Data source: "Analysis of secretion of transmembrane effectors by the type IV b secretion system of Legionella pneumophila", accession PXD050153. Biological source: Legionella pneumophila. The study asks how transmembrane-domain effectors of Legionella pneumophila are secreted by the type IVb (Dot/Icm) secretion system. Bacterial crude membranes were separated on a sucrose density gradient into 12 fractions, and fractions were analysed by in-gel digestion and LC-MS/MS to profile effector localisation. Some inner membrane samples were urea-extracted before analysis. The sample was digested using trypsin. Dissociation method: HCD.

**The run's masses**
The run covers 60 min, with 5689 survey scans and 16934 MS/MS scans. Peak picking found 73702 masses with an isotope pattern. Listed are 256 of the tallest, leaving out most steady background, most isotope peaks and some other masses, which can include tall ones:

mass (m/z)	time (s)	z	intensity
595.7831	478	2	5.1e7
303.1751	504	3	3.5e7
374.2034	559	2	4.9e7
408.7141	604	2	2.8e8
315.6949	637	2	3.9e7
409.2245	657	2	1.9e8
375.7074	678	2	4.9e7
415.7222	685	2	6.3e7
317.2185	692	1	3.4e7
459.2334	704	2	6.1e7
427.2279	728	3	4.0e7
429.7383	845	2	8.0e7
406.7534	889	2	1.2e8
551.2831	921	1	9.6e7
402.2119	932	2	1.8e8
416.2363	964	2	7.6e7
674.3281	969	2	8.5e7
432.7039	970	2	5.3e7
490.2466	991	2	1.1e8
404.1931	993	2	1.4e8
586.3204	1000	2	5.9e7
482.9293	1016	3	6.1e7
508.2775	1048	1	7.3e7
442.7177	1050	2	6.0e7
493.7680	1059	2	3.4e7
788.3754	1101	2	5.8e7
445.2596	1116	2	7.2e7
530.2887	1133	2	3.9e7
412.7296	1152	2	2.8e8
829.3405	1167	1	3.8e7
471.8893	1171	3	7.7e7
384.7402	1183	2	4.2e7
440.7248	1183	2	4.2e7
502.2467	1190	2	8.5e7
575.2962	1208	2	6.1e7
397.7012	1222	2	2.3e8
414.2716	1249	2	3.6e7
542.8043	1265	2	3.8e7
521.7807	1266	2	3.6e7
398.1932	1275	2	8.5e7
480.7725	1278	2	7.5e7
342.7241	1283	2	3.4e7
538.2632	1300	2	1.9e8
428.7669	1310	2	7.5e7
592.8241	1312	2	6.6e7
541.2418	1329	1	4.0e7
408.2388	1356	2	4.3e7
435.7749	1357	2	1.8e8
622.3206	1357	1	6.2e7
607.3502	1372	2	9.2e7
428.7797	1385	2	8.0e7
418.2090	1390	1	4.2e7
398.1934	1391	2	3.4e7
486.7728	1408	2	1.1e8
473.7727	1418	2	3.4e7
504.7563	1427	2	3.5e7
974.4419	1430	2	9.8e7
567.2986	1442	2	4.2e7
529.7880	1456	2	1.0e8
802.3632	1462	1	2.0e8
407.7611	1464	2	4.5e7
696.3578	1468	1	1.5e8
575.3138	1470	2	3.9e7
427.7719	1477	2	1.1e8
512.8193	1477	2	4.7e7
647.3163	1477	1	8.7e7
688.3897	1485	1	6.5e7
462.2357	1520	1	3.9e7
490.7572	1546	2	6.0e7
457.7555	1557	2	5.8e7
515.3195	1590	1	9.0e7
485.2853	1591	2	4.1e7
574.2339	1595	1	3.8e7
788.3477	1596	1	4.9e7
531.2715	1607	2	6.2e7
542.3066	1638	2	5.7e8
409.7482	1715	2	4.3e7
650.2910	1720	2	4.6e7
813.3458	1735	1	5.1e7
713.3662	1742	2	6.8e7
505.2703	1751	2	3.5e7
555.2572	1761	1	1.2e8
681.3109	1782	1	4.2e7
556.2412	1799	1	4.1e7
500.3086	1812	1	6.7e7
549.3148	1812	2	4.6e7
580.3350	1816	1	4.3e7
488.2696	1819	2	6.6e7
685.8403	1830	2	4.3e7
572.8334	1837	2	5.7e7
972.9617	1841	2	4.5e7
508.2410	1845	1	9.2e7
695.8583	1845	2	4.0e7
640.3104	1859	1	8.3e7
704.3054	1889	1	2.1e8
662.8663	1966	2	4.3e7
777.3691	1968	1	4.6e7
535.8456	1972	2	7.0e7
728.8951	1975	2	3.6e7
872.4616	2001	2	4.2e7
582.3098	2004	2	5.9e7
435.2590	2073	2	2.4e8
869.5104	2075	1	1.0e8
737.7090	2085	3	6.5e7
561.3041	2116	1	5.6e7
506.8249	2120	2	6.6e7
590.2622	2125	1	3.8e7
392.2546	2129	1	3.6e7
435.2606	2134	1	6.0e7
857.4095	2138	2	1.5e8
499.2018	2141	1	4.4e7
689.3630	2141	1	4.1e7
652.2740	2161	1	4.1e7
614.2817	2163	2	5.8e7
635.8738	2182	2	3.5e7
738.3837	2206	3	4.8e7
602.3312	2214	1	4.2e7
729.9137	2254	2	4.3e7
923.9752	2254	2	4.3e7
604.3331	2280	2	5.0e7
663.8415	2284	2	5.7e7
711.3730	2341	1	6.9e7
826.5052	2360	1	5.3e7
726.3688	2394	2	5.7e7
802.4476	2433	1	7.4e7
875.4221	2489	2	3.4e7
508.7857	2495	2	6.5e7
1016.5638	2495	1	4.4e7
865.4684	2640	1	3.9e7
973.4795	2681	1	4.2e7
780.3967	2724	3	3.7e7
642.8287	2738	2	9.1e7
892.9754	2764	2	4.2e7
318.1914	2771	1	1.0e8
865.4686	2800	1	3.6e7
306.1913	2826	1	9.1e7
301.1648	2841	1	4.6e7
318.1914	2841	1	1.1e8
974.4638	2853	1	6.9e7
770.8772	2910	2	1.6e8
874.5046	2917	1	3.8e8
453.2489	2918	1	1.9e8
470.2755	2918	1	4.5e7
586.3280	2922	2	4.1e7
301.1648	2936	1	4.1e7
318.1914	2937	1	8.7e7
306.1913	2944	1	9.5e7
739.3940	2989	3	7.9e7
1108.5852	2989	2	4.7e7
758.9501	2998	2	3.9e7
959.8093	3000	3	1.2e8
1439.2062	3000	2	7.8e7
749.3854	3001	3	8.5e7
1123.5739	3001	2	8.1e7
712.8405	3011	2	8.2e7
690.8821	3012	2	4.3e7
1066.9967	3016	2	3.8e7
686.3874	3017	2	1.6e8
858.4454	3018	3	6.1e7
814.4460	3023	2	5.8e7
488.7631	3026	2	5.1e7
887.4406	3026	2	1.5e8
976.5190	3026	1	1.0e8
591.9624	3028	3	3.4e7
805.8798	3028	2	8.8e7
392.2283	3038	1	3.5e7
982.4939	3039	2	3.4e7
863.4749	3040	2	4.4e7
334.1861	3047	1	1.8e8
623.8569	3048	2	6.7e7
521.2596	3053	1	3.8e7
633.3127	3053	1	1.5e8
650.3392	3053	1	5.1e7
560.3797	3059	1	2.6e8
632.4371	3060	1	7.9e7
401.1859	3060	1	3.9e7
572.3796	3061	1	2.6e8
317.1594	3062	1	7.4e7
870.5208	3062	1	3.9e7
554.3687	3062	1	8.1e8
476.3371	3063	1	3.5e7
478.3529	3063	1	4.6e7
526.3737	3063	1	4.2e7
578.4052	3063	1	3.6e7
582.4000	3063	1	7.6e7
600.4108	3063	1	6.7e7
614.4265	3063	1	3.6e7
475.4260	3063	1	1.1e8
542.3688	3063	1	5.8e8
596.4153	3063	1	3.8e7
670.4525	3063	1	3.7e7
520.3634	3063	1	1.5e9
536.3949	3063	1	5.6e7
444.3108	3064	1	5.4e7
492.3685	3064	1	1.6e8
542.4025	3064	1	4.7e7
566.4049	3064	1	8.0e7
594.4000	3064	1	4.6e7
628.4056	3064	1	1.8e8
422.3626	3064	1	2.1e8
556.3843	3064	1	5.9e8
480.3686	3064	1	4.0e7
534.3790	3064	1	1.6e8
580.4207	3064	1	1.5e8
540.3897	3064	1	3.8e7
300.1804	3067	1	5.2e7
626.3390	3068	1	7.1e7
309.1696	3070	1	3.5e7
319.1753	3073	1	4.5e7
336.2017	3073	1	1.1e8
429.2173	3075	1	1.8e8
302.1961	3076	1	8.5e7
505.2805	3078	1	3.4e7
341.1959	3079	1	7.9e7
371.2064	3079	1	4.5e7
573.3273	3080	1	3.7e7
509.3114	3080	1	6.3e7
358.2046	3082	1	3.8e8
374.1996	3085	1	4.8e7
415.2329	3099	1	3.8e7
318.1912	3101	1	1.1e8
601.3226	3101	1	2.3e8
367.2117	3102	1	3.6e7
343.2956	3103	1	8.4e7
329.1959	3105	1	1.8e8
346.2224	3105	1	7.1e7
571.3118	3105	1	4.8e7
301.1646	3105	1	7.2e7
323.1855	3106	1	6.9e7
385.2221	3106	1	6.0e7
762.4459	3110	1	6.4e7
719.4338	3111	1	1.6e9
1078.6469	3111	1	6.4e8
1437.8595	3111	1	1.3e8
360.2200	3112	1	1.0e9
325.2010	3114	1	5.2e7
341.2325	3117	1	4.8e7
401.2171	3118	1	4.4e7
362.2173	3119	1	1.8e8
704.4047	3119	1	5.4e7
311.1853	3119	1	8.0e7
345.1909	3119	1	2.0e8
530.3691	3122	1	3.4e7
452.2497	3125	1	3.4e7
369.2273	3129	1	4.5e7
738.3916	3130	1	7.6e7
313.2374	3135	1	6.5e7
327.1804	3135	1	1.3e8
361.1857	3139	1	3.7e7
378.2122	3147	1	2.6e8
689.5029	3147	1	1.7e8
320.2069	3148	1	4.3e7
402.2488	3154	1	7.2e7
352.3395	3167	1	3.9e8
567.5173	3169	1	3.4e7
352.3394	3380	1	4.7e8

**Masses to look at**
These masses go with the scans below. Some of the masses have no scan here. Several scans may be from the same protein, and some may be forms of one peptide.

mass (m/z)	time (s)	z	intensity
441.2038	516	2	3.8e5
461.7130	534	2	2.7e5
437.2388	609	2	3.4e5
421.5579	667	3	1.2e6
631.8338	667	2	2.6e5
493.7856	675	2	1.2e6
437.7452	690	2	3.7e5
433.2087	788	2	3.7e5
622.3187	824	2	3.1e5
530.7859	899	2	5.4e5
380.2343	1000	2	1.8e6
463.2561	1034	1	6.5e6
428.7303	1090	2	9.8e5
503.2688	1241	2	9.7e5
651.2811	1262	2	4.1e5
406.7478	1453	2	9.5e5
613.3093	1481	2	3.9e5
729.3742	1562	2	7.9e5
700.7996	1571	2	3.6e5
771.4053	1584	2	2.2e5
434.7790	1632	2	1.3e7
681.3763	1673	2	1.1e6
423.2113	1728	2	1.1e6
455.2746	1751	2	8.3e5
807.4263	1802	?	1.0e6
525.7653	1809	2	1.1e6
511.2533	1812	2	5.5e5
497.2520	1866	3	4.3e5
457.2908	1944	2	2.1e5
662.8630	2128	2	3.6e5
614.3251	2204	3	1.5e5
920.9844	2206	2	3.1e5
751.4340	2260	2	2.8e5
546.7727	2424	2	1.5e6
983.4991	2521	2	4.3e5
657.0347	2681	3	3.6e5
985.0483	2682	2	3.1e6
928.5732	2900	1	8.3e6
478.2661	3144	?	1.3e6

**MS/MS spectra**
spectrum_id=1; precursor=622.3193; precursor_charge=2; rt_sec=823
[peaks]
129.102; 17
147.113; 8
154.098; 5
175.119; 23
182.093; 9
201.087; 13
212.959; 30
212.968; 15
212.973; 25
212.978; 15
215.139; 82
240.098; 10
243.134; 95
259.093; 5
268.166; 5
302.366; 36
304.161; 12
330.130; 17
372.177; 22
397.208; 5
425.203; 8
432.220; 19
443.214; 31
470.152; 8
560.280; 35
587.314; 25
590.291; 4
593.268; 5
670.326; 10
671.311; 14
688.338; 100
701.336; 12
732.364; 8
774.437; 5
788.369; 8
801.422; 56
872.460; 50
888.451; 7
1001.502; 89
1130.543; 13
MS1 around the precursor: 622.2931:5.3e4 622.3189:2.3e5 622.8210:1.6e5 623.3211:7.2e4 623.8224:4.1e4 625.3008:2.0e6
Suggested sequence: LEEAIQQQER
Conf.: high
Protein: Chromosome partition protein Smc (smc, A0A378K7T9)
Fragment assignments:
175.119: y1
201.087: EA internal
215.139: a2
243.134: b2
259.093: EE internal
304.161: y2
330.130: EEA internal
372.177: b3
425.203: b4-H2O
432.220: y3
443.214: b4
560.280: y4
670.326: y5-H2O
671.311: y5-NH3
688.338: y5
801.422: y6
872.460: y7
1001.502: y8
1130.543: y9

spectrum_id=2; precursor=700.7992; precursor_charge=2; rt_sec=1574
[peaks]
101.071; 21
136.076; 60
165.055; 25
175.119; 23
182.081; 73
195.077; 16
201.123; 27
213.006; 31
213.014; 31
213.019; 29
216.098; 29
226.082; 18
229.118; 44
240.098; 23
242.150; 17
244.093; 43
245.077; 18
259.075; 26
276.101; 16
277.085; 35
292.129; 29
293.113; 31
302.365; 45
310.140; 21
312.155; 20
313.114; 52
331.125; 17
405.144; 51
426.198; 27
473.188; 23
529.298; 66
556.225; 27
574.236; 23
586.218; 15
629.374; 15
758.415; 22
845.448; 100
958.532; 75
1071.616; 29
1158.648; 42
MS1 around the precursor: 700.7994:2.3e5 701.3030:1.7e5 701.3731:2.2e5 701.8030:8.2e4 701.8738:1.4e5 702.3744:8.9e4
Suggested sequence: LDEDTLQM(+15.99)EQY
Conf.: high
Protein: Calmodulin-dependent glutamylase SidJ (sidJ, Q5ZTK6)
Fragment assignments:
101.071: imm. Q
136.076: imm. Y
182.081: y1
201.123: a2
229.118: b2
292.129: y2-H2O
293.113: y2-NH3
310.140: y2
405.144: QM(+15.99)E internal
473.188: b4
556.225: b5-H2O
574.236: b5
586.218: y4

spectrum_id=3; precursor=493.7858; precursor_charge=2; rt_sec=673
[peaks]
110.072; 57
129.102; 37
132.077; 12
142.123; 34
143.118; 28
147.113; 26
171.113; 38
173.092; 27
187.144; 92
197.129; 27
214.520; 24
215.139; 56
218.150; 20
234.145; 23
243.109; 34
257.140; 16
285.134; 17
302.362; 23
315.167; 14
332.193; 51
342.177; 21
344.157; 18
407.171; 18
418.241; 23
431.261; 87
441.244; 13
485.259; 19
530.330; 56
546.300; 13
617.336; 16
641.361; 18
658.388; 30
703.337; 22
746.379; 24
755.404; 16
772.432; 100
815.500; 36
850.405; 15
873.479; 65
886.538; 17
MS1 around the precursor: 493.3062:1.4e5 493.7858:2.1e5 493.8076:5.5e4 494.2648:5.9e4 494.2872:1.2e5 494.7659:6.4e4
Suggested sequence: ITNQVVNAK
Conf.: high
Protein: Type IV pilus assembly protein PilQ (pilQ, A0A378K6J3)
Fragment assignments:
129.102: y1-H2O
147.113: y1
187.144: a2
197.129: b2-H2O
215.139: b2
218.150: y2
243.109: NQ internal
315.167: y3-NH3
332.193: y3
342.177: NQV internal
344.157: TNQ internal
431.261: y4
441.244: NQVV internal
530.330: y5
641.361: y6-NH3
658.388: y6
755.404: y7-NH3
772.432: y7
873.479: y8

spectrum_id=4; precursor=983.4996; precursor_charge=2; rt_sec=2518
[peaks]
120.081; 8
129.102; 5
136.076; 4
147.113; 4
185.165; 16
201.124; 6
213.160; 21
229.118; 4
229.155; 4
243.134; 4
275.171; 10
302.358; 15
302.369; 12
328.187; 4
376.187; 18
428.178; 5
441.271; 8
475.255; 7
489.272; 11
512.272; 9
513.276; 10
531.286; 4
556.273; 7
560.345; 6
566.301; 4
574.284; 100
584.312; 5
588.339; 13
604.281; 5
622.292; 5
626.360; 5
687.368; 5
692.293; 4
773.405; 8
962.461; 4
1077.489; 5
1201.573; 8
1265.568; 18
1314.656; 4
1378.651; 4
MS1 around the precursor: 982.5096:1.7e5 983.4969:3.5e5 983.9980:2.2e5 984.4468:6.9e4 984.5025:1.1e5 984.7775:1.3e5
Suggested sequence: LVLDFISTDM(+15.99)QIPSDQK
Conf.: high
Protein: Type IV pilus assembly protein PilQ (pilQ, A0A378K6J3)
Fragment assignments:
120.081: imm. F
129.102: y1-H2O
147.113: y1
185.165: a2
201.124: IS internal
213.160: b2
229.118: LD internal
275.171: y2
328.187: VLD internal
376.187: LDF internal
428.178: PSDQ internal
441.271: b4
475.255: VLDF internal
489.272: LDFI internal
556.273: y5-H2O
560.345: a5
574.284: y5
588.339: b5
687.368: y6
962.461: y8
1077.489: y9
1201.573: y11-CH4SO
1265.568: y11
1314.656: y12-CH4SO
1378.651: y12

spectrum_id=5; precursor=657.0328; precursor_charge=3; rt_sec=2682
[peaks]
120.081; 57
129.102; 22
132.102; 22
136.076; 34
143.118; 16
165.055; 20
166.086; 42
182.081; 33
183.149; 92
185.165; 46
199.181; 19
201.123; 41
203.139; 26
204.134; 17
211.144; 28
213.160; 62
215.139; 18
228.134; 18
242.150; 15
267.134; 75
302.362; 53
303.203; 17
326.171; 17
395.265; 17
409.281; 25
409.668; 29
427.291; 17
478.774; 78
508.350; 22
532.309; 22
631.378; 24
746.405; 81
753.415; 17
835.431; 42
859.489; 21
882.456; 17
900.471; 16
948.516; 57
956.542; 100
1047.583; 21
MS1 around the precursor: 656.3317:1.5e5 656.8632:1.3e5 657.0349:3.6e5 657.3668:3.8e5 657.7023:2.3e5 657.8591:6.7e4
Suggested sequence: VLIDVSDTGIPIDVTQVGK
Conf.: high
Protein: Type IV pilus assembly protein PilQ (pilQ, A0A378K6J3)
Fragment assignments:
129.102: y1-H2O
185.165: a2
204.134: y2
213.160: b2
303.203: y3
326.171: PID internal
478.774: y9++
532.309: y5
631.378: y6
746.405: y7
859.489: y8
882.456: b9-H2O
900.471: b9
956.542: y9

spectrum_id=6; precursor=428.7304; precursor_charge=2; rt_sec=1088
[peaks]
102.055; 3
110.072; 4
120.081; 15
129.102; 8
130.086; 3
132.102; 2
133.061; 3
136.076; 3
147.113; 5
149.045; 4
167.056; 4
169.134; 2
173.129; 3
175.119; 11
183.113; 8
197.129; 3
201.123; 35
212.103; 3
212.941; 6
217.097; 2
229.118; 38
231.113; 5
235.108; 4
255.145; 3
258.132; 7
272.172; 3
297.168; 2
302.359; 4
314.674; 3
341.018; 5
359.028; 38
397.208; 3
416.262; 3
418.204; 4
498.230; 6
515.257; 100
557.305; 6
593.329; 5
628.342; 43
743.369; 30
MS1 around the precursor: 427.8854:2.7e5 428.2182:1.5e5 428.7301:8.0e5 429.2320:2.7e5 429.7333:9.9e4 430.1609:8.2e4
Suggested sequence: IDIPNER
Conf.: high
Protein: Glycosyltransferase family 4 protein (JBK99_12560, A0AAN2RQ32)
Fragment assignments:
102.055: imm. E
175.119: y1
201.123: a2
212.103: PN internal
229.118: b2
258.132: y4++
314.674: y5++
418.204: y3
498.230: y4-NH3
515.257: y4
628.342: y5
743.369: y6

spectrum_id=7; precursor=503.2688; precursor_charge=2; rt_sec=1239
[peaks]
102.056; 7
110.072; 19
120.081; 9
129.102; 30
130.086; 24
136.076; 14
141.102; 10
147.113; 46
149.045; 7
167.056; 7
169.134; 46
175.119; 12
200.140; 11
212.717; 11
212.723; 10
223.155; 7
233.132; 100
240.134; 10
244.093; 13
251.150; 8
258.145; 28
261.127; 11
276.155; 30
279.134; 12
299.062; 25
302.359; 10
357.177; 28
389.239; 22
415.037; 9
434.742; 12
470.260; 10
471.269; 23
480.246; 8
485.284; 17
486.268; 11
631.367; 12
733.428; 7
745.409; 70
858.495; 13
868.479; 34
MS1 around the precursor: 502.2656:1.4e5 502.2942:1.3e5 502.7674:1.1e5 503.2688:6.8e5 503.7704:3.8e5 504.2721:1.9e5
Suggested sequence: M(+15.99)INELIEK
Conf.: high
Protein: Calmodulin-dependent glutamylase SidJ (sidJ, Q5ZTK6)
Fragment assignments:
102.056: imm. E
129.102: y1-H2O
130.086: y1-NH3
147.113: y1
233.132: a2
244.093: NE internal
258.145: y2-H2O
261.127: b2
276.155: y2
357.177: INE internal
389.239: y3
470.260: INEL internal
471.269: parent-CH4SO++
631.367: y5
745.409: y6
858.495: y7

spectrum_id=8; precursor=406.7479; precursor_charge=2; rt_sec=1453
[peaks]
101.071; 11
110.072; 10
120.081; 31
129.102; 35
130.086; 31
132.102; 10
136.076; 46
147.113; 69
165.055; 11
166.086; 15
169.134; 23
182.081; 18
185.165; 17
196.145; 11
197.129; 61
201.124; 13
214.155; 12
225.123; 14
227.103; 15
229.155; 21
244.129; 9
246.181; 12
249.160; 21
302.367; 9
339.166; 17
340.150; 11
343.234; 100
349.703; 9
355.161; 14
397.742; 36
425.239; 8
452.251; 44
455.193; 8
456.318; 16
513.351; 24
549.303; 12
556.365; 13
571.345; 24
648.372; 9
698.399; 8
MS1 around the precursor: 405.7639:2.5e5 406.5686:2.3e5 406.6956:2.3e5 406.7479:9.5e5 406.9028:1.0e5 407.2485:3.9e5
Suggested sequence: QLDIPVK
Conf.: high
Protein: Type IV pilus assembly protein PilQ (pilQ, A0A378K6J3)
Fragment assignments:
101.071: a1
129.102: y1-H2O
130.086: y1-NH3
147.113: y1
169.134: PV-CO internal
197.129: PV internal
214.155: a2
225.123: b2-NH3
229.155: y2-NH3
246.181: y2
339.166: b3-H2O
340.150: b3-NH3
343.234: y3
397.742: parent-H2O++
425.239: DIPV internal
452.251: b4-H2O
456.318: y4
549.303: b5-H2O
571.345: y5
648.372: b6-H2O

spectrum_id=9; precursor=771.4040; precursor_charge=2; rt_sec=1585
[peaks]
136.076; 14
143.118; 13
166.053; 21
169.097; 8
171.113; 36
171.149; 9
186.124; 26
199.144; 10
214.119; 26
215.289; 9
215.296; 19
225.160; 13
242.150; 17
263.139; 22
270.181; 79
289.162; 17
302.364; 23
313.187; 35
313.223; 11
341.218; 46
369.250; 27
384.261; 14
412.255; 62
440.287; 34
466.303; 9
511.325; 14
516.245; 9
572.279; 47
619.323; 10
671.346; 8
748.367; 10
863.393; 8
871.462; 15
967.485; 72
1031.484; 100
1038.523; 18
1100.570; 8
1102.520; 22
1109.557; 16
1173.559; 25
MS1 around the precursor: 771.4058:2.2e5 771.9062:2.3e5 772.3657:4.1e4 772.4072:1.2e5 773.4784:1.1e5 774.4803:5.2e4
Suggested sequence: AVVVAAPADESPLM(+15.99)R
Conf.: high
Protein: Flagellum-specific ATP synthase (fliI, A0AAN5PXJ6)
Fragment assignments:
143.118: a2
171.113: b2
242.150: VAA internal
270.181: b3
341.218: VVAA internal
369.250: b4
440.287: b5
511.325: b6
516.245: y9++
619.323: y5
748.367: y6
863.393: y7
967.485: y9-CH4SO
1031.484: y9
1038.523: y10-CH4SO
1102.520: y10
1109.557: y11-CH4SO
1173.559: y11

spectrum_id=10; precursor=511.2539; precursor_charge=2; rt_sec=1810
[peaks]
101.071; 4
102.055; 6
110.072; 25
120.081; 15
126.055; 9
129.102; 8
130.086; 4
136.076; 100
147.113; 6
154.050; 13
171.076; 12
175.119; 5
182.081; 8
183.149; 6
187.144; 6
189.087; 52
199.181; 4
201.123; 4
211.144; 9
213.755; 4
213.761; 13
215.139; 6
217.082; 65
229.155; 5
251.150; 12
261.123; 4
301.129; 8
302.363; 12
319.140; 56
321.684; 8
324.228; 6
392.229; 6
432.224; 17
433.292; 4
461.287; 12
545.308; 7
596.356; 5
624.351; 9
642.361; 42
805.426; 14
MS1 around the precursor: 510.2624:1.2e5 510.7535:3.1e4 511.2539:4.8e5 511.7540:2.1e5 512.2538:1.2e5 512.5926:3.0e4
Suggested sequence: SEYPIIHY
Conf.: high
Protein: Calmodulin-dependent glutamylase SidJ (sidJ, Q5ZTK6)
Fragment assignments:
102.055: imm. E
110.072: imm. H
136.076: imm. Y
182.081: y1
183.149: PI-CO internal
189.087: a2
211.144: PI internal
217.082: b2
251.150: IH internal
261.123: YP internal
301.129: y2-H2O
319.140: y2
321.684: y5++
324.228: PII internal
432.224: y3
461.287: PIIH internal
545.308: y4
642.361: y5
805.426: y6

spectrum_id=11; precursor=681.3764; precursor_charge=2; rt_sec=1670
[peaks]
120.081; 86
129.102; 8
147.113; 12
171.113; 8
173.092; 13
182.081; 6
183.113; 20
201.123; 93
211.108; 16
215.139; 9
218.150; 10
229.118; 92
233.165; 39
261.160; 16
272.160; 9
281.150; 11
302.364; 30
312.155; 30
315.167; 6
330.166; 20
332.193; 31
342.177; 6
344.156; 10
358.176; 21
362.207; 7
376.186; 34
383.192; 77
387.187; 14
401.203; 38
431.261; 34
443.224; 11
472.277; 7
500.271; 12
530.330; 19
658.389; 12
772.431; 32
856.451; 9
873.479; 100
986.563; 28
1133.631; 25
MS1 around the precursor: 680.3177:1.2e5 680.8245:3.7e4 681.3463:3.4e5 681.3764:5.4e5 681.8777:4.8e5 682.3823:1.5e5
Relative to scan 3, this peptide measures about 375.18 Da heavier. Recurring here: scan 3's y1, y2, y3, y4, y5, y6, y7 and y8.
Suggested sequence: EVFITNQVVNAK
Conf.: high
Protein: Type IV pilus assembly protein PilQ (pilQ, A0A378K6J3)
Fragment assignments:
120.081: imm. F
129.102: y1-H2O
147.113: y1
201.123: a2
211.108: b2-H2O
215.139: IT internal
218.150: y2
229.118: b2
233.165: FI-CO internal
261.160: FI internal
315.167: y3-NH3
332.193: y3
342.177: NQV internal
344.156: TNQ internal
358.176: b3-H2O
362.207: FIT internal
376.186: b3
431.261: y4
443.224: TNQV internal
530.330: y5
658.389: y6
772.431: y7
856.451: y8-NH3
873.479: y8
986.563: y9
1133.631: y10

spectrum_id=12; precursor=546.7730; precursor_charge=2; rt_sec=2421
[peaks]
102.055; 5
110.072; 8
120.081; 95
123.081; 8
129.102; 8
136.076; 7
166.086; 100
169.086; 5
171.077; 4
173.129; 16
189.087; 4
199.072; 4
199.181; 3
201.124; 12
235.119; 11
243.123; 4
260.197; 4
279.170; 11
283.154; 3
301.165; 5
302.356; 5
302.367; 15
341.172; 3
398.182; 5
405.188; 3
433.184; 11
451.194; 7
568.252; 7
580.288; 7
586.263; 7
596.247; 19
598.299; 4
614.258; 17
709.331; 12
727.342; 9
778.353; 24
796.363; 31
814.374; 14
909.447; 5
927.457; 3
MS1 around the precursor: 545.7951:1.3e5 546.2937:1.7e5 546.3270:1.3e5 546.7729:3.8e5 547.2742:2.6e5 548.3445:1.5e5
Suggested sequence: unidentified

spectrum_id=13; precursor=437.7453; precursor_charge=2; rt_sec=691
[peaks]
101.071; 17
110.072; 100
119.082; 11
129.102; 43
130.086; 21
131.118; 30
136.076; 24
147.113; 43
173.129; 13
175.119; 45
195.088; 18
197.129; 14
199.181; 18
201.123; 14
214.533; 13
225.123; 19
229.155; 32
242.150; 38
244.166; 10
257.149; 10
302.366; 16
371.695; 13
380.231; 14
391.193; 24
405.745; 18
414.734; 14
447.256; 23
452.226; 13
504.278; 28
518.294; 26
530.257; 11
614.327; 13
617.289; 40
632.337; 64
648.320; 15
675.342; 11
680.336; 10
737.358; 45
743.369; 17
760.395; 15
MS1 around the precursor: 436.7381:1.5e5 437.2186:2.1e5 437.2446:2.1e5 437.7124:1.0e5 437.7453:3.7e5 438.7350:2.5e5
Suggested sequence: IQQITDR at M+1
Conf.: high
Protein: Chromosome partition protein Smc (smc, A0A378K7T9)
Fragment assignments:
101.071: imm. Q
175.119: y1
225.123: b2-NH3
242.150: b2
371.695: y6-H2O++
391.193: y3
504.278: y4
614.327: y5-H2O
632.337: y5
743.369: y6-NH3
760.395: y6

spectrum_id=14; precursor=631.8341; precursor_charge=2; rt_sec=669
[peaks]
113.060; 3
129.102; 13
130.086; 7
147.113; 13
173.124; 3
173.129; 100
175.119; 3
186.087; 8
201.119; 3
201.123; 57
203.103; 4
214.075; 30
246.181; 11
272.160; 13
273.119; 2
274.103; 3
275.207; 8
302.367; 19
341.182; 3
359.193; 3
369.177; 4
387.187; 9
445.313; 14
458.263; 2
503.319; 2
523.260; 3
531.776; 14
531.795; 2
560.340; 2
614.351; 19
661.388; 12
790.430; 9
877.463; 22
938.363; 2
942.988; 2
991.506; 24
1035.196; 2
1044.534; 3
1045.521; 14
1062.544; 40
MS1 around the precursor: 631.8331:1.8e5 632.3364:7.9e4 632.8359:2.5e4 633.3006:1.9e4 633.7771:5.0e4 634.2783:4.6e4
Suggested sequence: SLANSETDGIKK
Conf.: high
Protein: Calmodulin-dependent glutamylase SidJ (sidJ, Q5ZTK6)
Fragment assignments:
129.102: y1-H2O
130.086: y1-NH3
147.113: y1
173.129: a2
186.087: AN internal
201.123: b2
272.160: b3
273.119: ANS internal
274.103: TDG internal
275.207: y2
369.177: b4-NH3
387.187: TDGI internal
445.313: y4
523.260: y10-NH3++
531.776: y10++
560.340: y5
661.388: y6
790.430: y7
877.463: y8
991.506: y9
1044.534: y10-H2O
1045.521: y10-NH3
1062.544: y10

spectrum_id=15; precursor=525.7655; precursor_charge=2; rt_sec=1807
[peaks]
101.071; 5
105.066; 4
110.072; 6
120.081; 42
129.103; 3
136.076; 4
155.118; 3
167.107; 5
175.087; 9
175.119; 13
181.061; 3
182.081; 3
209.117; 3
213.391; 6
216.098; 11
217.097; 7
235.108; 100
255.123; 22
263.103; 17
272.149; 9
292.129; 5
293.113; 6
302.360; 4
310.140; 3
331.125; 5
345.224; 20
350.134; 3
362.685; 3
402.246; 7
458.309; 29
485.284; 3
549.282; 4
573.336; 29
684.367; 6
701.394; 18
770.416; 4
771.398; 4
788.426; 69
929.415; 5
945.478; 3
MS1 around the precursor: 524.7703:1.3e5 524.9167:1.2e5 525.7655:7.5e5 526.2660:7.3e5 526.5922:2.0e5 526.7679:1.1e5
Suggested sequence: DFSQDIGIR
Conf.: high
Protein: Type IV pilus assembly protein PilQ (pilQ, A0A378K6J3)
Fragment assignments:
101.071: imm. Q
120.081: imm. F
175.119: y1
216.098: SQ internal
235.108: a2
263.103: b2
331.125: SQD internal
345.224: y3
350.134: b3
458.309: y4
573.336: y5
684.367: y6-NH3
701.394: y6
770.416: y7-H2O
771.398: y7-NH3
788.426: y7

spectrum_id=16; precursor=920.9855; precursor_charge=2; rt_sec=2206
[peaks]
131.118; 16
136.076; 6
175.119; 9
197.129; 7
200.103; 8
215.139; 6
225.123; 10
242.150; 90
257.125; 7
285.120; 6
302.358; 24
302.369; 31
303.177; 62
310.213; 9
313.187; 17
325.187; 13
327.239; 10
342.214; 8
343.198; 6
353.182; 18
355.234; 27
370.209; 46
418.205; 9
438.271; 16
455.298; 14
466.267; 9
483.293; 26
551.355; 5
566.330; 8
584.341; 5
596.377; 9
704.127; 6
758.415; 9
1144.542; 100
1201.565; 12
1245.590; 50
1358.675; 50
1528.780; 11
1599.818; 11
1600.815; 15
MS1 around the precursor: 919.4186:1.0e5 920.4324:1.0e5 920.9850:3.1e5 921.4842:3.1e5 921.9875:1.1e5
Suggested sequence: IQAGIITPC(+57.02)ELNIDQR
Conf.: high
Protein: histidine kinase (JBJ86_01475, A0AAN5PFK4)
Fragment assignments:
175.119: y1
197.129: IT-H2O internal
200.103: QA internal
215.139: IT internal
225.123: b2-NH3
242.150: b2
257.125: QAG internal
303.177: y2
313.187: b3
342.214: a4
353.182: b4-NH3
355.234: AGII internal
370.209: b4
418.205: y3
455.298: a5
466.267: b5-NH3
483.293: b5
596.377: b6
758.415: y6
1144.542: y9
1245.590: y10
1358.675: y11
1528.780: y13
1599.818: y14
1600.815: y14 isotope

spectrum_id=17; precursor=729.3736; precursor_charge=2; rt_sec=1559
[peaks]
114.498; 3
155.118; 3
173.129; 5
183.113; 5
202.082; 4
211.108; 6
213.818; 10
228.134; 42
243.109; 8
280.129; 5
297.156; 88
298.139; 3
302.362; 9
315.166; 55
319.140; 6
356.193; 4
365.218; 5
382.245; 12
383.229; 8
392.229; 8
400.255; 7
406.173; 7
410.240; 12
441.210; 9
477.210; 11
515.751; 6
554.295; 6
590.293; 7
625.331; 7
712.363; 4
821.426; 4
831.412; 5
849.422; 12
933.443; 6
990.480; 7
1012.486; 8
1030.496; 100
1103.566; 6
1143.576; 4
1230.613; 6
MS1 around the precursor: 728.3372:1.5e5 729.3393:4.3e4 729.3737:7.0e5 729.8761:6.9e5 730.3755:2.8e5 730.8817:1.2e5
Suggested sequence: LNSIPSQQIASHY
Conf.: high
Protein: Calmodulin-dependent glutamylase SidJ (sidJ, Q5ZTK6)
Fragment assignments:
202.082: NS internal
211.108: b2-NH3
228.134: b2
297.156: b3-H2O
298.139: b3-NH3
315.166: b3
319.140: y2
406.173: y3
410.240: b4-H2O
441.210: PSQQ internal
477.210: y4
515.751: y9++
554.295: PSQQI internal
590.293: y5
625.331: PSQQIA internal
933.443: y8
1012.486: y9-H2O
1030.496: y9
1143.576: y10
1230.613: y11

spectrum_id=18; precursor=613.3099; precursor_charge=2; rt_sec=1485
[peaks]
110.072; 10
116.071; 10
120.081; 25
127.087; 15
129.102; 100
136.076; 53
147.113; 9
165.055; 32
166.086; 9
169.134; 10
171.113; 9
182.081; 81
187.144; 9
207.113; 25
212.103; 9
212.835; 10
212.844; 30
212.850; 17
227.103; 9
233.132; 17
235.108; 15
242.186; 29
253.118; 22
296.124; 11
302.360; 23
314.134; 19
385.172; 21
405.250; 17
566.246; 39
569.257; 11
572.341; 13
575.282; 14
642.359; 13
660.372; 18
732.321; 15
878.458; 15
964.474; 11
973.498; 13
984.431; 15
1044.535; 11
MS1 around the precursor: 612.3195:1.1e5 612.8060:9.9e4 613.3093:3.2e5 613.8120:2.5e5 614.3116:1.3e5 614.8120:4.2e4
Suggested sequence: LKYPSAPTDAY
Conf.: high
Protein: Calmodulin-dependent glutamylase SidJ (sidJ, Q5ZTK6)
Fragment assignments:
136.076: imm. Y
182.081: y1
235.108: y2-H2O
242.186: b2
253.118: y2
296.124: PTD-H2O internal
314.134: PTD internal
385.172: APTD internal
405.250: b3
566.246: y5
569.257: PSAPTD internal
642.359: b6-H2O
660.372: b6
973.498: b9
984.431: y9
1044.535: b10

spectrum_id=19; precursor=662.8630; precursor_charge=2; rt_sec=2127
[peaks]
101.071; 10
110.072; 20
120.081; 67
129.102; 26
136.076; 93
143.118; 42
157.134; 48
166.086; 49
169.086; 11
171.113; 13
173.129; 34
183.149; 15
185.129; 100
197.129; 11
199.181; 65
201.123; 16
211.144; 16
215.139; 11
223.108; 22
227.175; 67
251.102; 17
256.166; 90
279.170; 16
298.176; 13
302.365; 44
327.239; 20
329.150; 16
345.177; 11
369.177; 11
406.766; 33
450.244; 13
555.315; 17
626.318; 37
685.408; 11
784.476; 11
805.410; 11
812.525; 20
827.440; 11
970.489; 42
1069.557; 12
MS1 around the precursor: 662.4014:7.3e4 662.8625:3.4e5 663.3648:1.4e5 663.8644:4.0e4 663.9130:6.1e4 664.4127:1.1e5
Suggested sequence: LAAVSEKPISYF
Conf.: high
Protein: histidine kinase (JBJ86_01475, A0AAN5PFK4)
Fragment assignments:
120.081: imm. F
136.076: imm. Y
143.118: AV-CO internal
157.134: a2
166.086: y1
171.113: AV internal
173.129: IS-CO internal
183.149: PI-CO internal
185.129: b2
201.123: IS internal
211.144: PI internal
223.108: SY-CO internal
251.102: SY internal
256.166: b3
298.176: PIS internal
329.150: y2
345.177: SEK internal
626.318: y5
970.489: y8
1069.557: y9

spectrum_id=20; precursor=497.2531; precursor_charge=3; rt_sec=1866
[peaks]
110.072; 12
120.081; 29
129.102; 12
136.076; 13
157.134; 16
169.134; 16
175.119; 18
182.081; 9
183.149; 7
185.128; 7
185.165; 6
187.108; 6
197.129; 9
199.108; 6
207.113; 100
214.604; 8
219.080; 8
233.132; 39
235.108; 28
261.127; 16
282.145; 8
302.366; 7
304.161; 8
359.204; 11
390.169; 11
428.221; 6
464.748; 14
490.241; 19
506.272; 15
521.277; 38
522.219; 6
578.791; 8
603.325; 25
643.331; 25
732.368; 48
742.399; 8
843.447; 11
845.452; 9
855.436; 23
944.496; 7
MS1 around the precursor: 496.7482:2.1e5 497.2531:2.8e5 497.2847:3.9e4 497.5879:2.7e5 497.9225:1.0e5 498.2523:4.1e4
Suggested sequence: SFVDPTTVHFPSR
Conf.: high
Protein: Chromosome partition protein Smc (smc, A0A378K7T9)
Fragment assignments:
110.072: imm. H
120.081: imm. F
175.119: y1
199.108: PT internal
207.113: a2
235.108: b2
359.204: y3
506.272: y4
521.277: y9++
578.791: y10++
643.331: y5
742.399: y6
843.447: y7
944.496: y8

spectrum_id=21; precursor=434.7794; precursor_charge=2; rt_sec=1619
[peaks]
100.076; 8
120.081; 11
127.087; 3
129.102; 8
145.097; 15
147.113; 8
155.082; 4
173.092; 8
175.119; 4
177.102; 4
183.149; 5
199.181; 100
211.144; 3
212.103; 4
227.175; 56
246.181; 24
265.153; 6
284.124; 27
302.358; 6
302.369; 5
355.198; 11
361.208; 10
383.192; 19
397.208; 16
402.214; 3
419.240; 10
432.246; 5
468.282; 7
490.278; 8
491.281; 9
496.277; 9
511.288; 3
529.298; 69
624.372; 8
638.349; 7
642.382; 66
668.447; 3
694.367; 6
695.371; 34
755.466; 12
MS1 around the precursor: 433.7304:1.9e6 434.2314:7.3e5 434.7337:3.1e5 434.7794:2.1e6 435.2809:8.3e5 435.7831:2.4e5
Suggested sequence: IILPADVK
Conf.: high
Protein: histidine kinase (JBJ86_01475, A0AAN5PFK4)
Fragment assignments:
129.102: y1-H2O
147.113: y1
183.149: LP-CO internal
199.181: a2
211.144: LP internal
227.175: b2
246.181: y2
265.153: y5++
284.124: PAD internal
361.208: y3
383.192: PADV internal
397.208: LPAD internal
432.246: y4
511.288: y5-H2O
529.298: y5
624.372: y6-H2O
642.382: y6
755.466: y7

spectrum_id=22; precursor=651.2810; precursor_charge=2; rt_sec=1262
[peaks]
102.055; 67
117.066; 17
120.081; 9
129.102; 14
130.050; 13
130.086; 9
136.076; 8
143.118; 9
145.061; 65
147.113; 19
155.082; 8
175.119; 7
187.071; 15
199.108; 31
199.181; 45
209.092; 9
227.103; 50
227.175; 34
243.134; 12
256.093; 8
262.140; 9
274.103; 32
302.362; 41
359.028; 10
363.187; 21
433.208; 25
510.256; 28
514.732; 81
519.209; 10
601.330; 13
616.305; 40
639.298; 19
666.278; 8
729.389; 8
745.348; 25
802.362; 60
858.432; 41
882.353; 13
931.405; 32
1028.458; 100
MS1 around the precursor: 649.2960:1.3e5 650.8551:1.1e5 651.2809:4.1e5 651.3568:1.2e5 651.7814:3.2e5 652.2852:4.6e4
Suggested sequence: SGEPEYEFTDK
Conf.: high
Protein: Calmodulin-dependent glutamylase SidJ (sidJ, Q5ZTK6)
Fragment assignments:
102.055: imm. E
117.066: a2
120.081: imm. F
129.102: y1-H2O
130.086: y1-NH3
136.076: imm. Y
145.061: b2
147.113: y1
187.071: GE internal
199.108: EP-CO internal
209.092: EP-H2O internal
227.103: EP internal
256.093: b3-H2O
262.140: y2
274.103: b3
363.187: y3
510.256: y4
514.732: y8++
519.209: EPEY internal
639.298: y5
666.278: PEYEF internal
802.362: y6
931.405: y7
1028.458: y8

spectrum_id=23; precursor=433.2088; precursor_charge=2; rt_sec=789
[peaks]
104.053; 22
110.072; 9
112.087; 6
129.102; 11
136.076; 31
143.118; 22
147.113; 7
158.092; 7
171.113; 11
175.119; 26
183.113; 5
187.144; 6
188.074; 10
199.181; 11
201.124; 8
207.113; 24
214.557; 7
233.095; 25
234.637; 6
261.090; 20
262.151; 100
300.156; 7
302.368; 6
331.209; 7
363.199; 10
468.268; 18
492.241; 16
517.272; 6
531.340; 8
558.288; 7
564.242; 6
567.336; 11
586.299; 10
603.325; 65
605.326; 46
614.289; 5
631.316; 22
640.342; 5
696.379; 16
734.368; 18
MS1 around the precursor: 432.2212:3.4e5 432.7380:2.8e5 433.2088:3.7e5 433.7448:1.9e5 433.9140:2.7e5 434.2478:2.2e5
Suggested sequence: MEIETSR
Conf.: high
Protein: histidine kinase (JBJ86_01475, A0AAN5PFK4)
Fragment assignments:
104.053: imm. M
112.087: imm. R-NH3
158.092: y1-NH3
175.119: y1
233.095: a2
261.090: b2
262.151: y2
363.199: y3
492.241: y4
605.326: y5
734.368: y6

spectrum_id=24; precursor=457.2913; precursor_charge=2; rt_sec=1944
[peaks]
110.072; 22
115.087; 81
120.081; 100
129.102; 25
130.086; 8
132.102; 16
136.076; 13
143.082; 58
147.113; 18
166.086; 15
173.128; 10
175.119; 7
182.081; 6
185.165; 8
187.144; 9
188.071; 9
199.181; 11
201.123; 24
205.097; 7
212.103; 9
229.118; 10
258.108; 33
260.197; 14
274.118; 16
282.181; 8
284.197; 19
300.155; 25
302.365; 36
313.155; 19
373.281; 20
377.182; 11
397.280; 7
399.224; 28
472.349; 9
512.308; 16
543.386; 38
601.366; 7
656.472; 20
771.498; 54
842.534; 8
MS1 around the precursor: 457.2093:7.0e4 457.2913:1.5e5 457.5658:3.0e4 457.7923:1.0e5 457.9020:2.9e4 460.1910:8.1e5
Suggested sequence: AADIAVLIK
Conf.: high
Protein: Type IV pilus assembly protein PilQ (pilQ, A0A378K6J3)
Fragment assignments:
115.087: a2
129.102: y1-H2O
130.086: y1-NH3
143.082: b2
147.113: y1
201.123: DI-CO internal
229.118: DI internal
258.108: b3
260.197: y2
284.197: IAV internal
300.155: ADI internal
373.281: y3
397.280: IAVL internal
399.224: DIAV internal
472.349: y4
543.386: y5
656.472: y6
771.498: y7
842.534: y8

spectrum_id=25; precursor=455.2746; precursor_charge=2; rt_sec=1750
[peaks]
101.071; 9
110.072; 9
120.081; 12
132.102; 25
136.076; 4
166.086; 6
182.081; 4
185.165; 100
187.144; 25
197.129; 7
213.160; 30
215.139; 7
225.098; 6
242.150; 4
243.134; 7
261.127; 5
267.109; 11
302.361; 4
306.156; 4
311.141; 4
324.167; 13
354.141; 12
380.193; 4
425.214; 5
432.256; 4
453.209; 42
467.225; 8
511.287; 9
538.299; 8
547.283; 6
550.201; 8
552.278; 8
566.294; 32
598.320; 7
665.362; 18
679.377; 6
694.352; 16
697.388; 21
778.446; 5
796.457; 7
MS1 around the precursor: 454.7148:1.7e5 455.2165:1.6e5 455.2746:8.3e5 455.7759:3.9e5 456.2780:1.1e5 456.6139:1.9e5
Suggested sequence: LVVSHEIL
Conf.: medium
Could also be: LVVSHEII [very low]
Protein: histidine kinase (JBJ86_01475, A0AAN5PFK4)
Fragment assignments for the first candidate:
110.072: imm. H
132.102: y1
185.165: a2
213.160: b2
215.139: EI-CO internal
225.098: SH internal
243.134: EI internal
267.109: HE internal
306.156: VSH-H2O internal
324.167: VSH internal
354.141: SHE internal
380.193: HEI internal
453.209: VSHE internal
467.225: SHEI internal
511.287: y4
598.320: y5
665.362: b6
679.377: y6-H2O
697.388: y6
778.446: b7
796.457: y7

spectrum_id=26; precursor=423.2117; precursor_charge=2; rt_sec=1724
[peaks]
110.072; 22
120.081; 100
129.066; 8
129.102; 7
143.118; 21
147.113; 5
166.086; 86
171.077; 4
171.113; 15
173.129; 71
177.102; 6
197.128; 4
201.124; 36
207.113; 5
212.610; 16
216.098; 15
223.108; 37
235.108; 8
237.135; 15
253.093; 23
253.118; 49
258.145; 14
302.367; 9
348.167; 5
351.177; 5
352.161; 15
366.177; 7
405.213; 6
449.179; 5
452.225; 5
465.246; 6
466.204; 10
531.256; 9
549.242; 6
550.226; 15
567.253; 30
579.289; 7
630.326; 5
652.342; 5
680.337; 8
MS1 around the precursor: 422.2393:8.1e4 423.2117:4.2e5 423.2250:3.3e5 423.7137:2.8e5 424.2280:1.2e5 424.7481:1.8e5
Suggested sequence: TNVHDLF
Conf.: high
Protein: Calmodulin-dependent glutamylase SidJ (sidJ, Q5ZTK6)
Fragment assignments:
110.072: imm. H
120.081: imm. F
166.086: y1
216.098: b2
237.135: VH internal
253.093: HD internal
351.177: NVH internal
352.161: VHD internal
366.177: HDL internal
452.225: b4
465.246: VHDL internal
466.204: NVHD internal
531.256: y4
549.242: b5-H2O
550.226: b5-NH3
567.253: b5
630.326: y5
652.342: a6
680.337: b6

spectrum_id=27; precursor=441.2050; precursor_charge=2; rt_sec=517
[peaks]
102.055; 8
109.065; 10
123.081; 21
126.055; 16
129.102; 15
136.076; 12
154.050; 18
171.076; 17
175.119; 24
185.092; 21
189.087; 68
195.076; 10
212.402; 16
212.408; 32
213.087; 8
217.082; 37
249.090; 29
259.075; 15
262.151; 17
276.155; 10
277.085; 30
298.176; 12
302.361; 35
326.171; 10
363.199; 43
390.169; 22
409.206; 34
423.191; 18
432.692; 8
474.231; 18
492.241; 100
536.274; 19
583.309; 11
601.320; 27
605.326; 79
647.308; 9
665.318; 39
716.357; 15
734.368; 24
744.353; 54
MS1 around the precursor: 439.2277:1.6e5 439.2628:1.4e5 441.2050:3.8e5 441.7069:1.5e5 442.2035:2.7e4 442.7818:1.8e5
Relative to scan 23, this peptide measures about 15.99 Da heavier. The peaks in common include scan 23's y1, y2, y3, y4, y5 and y6. Moved by the same mass: scan 23's b2 to 277.085.
Suggested sequence: M(+15.99)EIETSR
Conf.: high
Protein: histidine kinase (JBJ86_01475, A0AAN5PFK4)
Fragment assignments:
102.055: imm. E
171.076: TS-H2O internal
175.119: y1
189.087: TS internal
213.087: b2-CH4SO
249.090: a2
259.075: b2-H2O
262.151: y2
277.085: b2
326.171: b3-CH4SO
363.199: y3
390.169: b3
409.206: parent-CH4SO++
432.692: parent-NH3++
474.231: y4-H2O
492.241: y4
605.326: y5
716.357: y6-H2O
734.368: y6

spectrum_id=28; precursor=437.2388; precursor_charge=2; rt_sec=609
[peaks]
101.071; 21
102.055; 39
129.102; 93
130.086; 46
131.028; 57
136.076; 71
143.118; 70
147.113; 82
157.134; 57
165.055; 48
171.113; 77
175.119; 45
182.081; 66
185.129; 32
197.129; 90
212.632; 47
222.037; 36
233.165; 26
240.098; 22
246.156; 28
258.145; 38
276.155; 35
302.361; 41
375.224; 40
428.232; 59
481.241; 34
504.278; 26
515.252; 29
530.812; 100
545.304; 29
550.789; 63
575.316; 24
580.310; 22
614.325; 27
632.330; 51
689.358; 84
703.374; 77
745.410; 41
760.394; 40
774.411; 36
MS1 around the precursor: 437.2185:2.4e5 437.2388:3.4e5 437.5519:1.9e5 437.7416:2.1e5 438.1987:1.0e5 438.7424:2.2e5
Suggested sequence: QLEQVEK
Conf.: high
Protein: Calmodulin-dependent glutamylase SidJ (sidJ, Q5ZTK6)
Fragment assignments:
101.071: a1
102.055: imm. E
129.102: y1-H2O
130.086: y1-NH3
147.113: y1
258.145: y2-H2O
276.155: y2
375.224: y3
428.232: parent-H2O++
481.241: b4-H2O
580.310: b5-H2O
632.330: y5
745.410: y6

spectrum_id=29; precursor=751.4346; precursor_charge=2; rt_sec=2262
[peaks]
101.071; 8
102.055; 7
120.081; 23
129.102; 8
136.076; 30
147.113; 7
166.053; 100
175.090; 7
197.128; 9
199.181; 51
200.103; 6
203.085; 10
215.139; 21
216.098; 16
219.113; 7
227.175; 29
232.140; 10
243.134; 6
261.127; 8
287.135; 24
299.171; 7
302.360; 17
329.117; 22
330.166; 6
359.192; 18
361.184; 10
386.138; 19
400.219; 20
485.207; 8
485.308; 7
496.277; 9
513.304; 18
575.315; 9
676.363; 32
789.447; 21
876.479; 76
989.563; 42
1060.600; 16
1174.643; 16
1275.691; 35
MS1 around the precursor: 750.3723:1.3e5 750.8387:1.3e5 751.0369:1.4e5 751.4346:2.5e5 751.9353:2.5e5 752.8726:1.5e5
Suggested sequence: IITNALSITTIEGR
Conf.: high
Protein: Type IV pilus assembly protein PilQ (pilQ, A0A378K6J3)
Fragment assignments:
102.055: imm. E
197.128: IT-H2O internal
199.181: a2
215.139: IT internal
216.098: TN internal
227.175: b2
232.140: y2
243.134: IE internal
287.135: TNA internal
299.171: NAL internal
361.184: y3
400.219: ITNA internal
485.308: a5
496.277: b5-NH3
513.304: b5
575.315: y5
676.363: y6
789.447: y7
876.479: y8
989.563: y9
1060.600: y10
1174.643: y11
1275.691: y12

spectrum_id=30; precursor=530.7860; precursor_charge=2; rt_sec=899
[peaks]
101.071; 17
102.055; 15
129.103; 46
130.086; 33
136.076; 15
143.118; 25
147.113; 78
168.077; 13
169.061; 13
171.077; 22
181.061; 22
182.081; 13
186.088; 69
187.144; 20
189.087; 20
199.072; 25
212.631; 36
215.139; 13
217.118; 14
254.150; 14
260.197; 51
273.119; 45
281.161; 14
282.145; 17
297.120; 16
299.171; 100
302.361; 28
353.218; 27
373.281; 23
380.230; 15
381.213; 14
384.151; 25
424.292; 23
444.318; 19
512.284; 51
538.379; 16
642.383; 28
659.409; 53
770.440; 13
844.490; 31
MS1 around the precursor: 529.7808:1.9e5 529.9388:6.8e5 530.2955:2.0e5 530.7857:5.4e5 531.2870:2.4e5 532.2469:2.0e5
Suggested sequence: ESGQQSALLK
Conf.: high
Protein: histidine kinase (JBJ86_01475, A0AAN5PFK4)
Fragment assignments:
101.071: imm. Q
102.055: a1
129.103: y1-H2O
130.086: y1-NH3
147.113: y1
189.087: a2
199.072: b2-H2O
260.197: y2
273.119: SGQ internal
373.281: y3
384.151: b4-H2O
444.318: y4
642.383: y6-NH3
659.409: y6
770.440: y7-NH3
844.490: y8

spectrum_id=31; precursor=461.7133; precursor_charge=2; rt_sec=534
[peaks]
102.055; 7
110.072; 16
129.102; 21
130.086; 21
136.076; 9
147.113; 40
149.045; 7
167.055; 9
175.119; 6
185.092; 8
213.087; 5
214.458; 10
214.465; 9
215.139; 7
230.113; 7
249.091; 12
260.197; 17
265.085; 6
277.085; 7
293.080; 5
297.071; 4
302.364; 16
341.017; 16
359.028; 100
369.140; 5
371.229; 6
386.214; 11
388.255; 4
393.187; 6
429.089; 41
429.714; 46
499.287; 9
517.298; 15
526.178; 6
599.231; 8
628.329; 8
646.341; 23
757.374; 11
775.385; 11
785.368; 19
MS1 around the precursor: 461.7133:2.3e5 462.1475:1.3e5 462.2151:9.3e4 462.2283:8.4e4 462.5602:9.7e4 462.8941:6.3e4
Suggested sequence: M(+15.99)EEEQLK
Conf.: high
Protein: Type IV pilus assembly protein PilQ (pilQ, A0A378K6J3)
Fragment assignments:
102.055: imm. E
129.102: y1-H2O
130.086: y1-NH3
147.113: y1
213.087: b2-CH4SO
249.091: a2
260.197: y2
277.085: b2
371.229: y3-NH3
388.255: y3
429.714: parent-CH4SO++
499.287: y4-H2O
517.298: y4
599.231: b5-CH4SO
628.329: y5-H2O
646.341: y5
757.374: y6-H2O
775.385: y6

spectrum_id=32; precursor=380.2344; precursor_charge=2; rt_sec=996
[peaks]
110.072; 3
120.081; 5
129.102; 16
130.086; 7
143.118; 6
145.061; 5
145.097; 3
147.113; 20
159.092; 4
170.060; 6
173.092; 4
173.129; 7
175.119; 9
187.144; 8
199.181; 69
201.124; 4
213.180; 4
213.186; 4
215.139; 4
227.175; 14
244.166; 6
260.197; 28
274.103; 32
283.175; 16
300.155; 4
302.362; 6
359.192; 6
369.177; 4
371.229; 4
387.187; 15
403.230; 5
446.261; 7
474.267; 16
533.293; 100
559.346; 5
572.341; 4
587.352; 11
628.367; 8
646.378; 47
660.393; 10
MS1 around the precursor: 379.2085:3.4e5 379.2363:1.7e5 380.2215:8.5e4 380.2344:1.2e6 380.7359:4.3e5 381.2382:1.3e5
Suggested sequence: ILSGEIK
Conf.: high
Protein: Calmodulin-dependent glutamylase SidJ (sidJ, Q5ZTK6)
Fragment assignments:
129.102: y1-H2O
130.086: y1-NH3
145.061: SG internal
147.113: y1
173.129: LS-CO internal
199.181: a2
201.124: LS internal
227.175: b2
260.197: y2
274.103: SGE internal
300.155: GEI internal
371.229: b4
387.187: LSGE internal
446.261: y4
533.293: y5
628.367: y6-H2O
646.378: y6

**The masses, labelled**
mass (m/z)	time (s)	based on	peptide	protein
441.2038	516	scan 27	M(+15.99)EIETSR	histidine kinase (A0AAN5PFK4)
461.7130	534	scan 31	M(+15.99)EEEQLK	pilQ
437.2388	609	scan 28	QLEQVEK	sidJ
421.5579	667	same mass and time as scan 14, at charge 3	SLANSETDGIKK	sidJ
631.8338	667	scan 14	SLANSETDGIKK	sidJ
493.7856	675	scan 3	ITNQVVNAK	pilQ
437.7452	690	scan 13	IQQITDR at M+1	smc
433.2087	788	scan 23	MEIETSR	histidine kinase (A0AAN5PFK4)
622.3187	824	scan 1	LEEAIQQQER	smc
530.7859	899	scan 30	ESGQQSALLK	histidine kinase (A0AAN5PFK4)
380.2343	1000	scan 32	ILSGEIK	sidJ
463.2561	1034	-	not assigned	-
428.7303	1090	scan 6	IDIPNER	Glycosyltransferase family 4 protein (A0AAN2RQ32)
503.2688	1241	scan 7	M(+15.99)INELIEK	sidJ
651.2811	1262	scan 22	SGEPEYEFTDK	sidJ
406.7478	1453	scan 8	QLDIPVK	pilQ
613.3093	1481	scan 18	LKYPSAPTDAY	sidJ
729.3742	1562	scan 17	LNSIPSQQIASHY	sidJ
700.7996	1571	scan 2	LDEDTLQM(+15.99)EQY	sidJ
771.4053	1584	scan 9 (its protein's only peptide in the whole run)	AVVVAAPADESPLM(+15.99)R	fliI (rests on one peptide)
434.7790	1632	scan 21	IILPADVK	histidine kinase (A0AAN5PFK4)
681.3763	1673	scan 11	EVFITNQVVNAK	pilQ
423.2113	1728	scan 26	TNVHDLF	sidJ
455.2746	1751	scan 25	LVVSHEIL (I or L uncertain)	histidine kinase (A0AAN5PFK4)
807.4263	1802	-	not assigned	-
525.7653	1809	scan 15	DFSQDIGIR	pilQ
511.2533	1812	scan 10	SEYPIIHY	sidJ
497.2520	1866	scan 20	SFVDPTTVHFPSR	smc
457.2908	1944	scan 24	AADIAVLIK	pilQ
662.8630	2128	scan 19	LAAVSEKPISYF	histidine kinase (A0AAN5PFK4)
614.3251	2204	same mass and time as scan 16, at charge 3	IQAGIITPC(+57.02)ELNIDQR	histidine kinase (A0AAN5PFK4)
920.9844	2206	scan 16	IQAGIITPC(+57.02)ELNIDQR	histidine kinase (A0AAN5PFK4)
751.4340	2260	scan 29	IITNALSITTIEGR	pilQ
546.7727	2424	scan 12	not assigned	-
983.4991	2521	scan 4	LVLDFISTDM(+15.99)QIPSDQK	pilQ
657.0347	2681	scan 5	VLIDVSDTGIPIDVTQVGK	pilQ
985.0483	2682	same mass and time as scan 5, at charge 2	VLIDVSDTGIPIDVTQVGK	pilQ
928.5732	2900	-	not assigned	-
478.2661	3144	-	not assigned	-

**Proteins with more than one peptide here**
- Scans 1, 13 and 20: 3 peptides of Chromosome partition protein Smc (smc, A0A378K7T9). These scans cover residues 13-25, 303-312 and 814-820 of its 1164 residues.
- Scans 2, 7, 10, 14, 17, 18, 22, 26, 28 and 32: 10 peptides of Calmodulin-dependent glutamylase SidJ (sidJ, Q5ZTK6). These scans cover residues 160-172, 177-188, 212-227, 469-475, 689-699, 703-713, 765-778 and 815-825 of its 873 residues.
- Scans 3, 4, 5, 8, 11, 15, 24, 29 and 31: 9 peptides of Type IV pilus assembly protein PilQ (pilQ, A0A378K6J3). These scans cover residues 63-79, 138-149, 167-185, 349-355, 378-386, 426-432, 446-454 and 679-692 of its 698 residues.
- Scans 16, 19, 21, 23, 25, 27 and 30: 6 peptides of histidine kinase (JBJ86_01475, A0AAN5PFK4). These scans cover residues 65-74, 129-136, 145-156, 281-287, 337-352 and 457-464 of its 464 residues.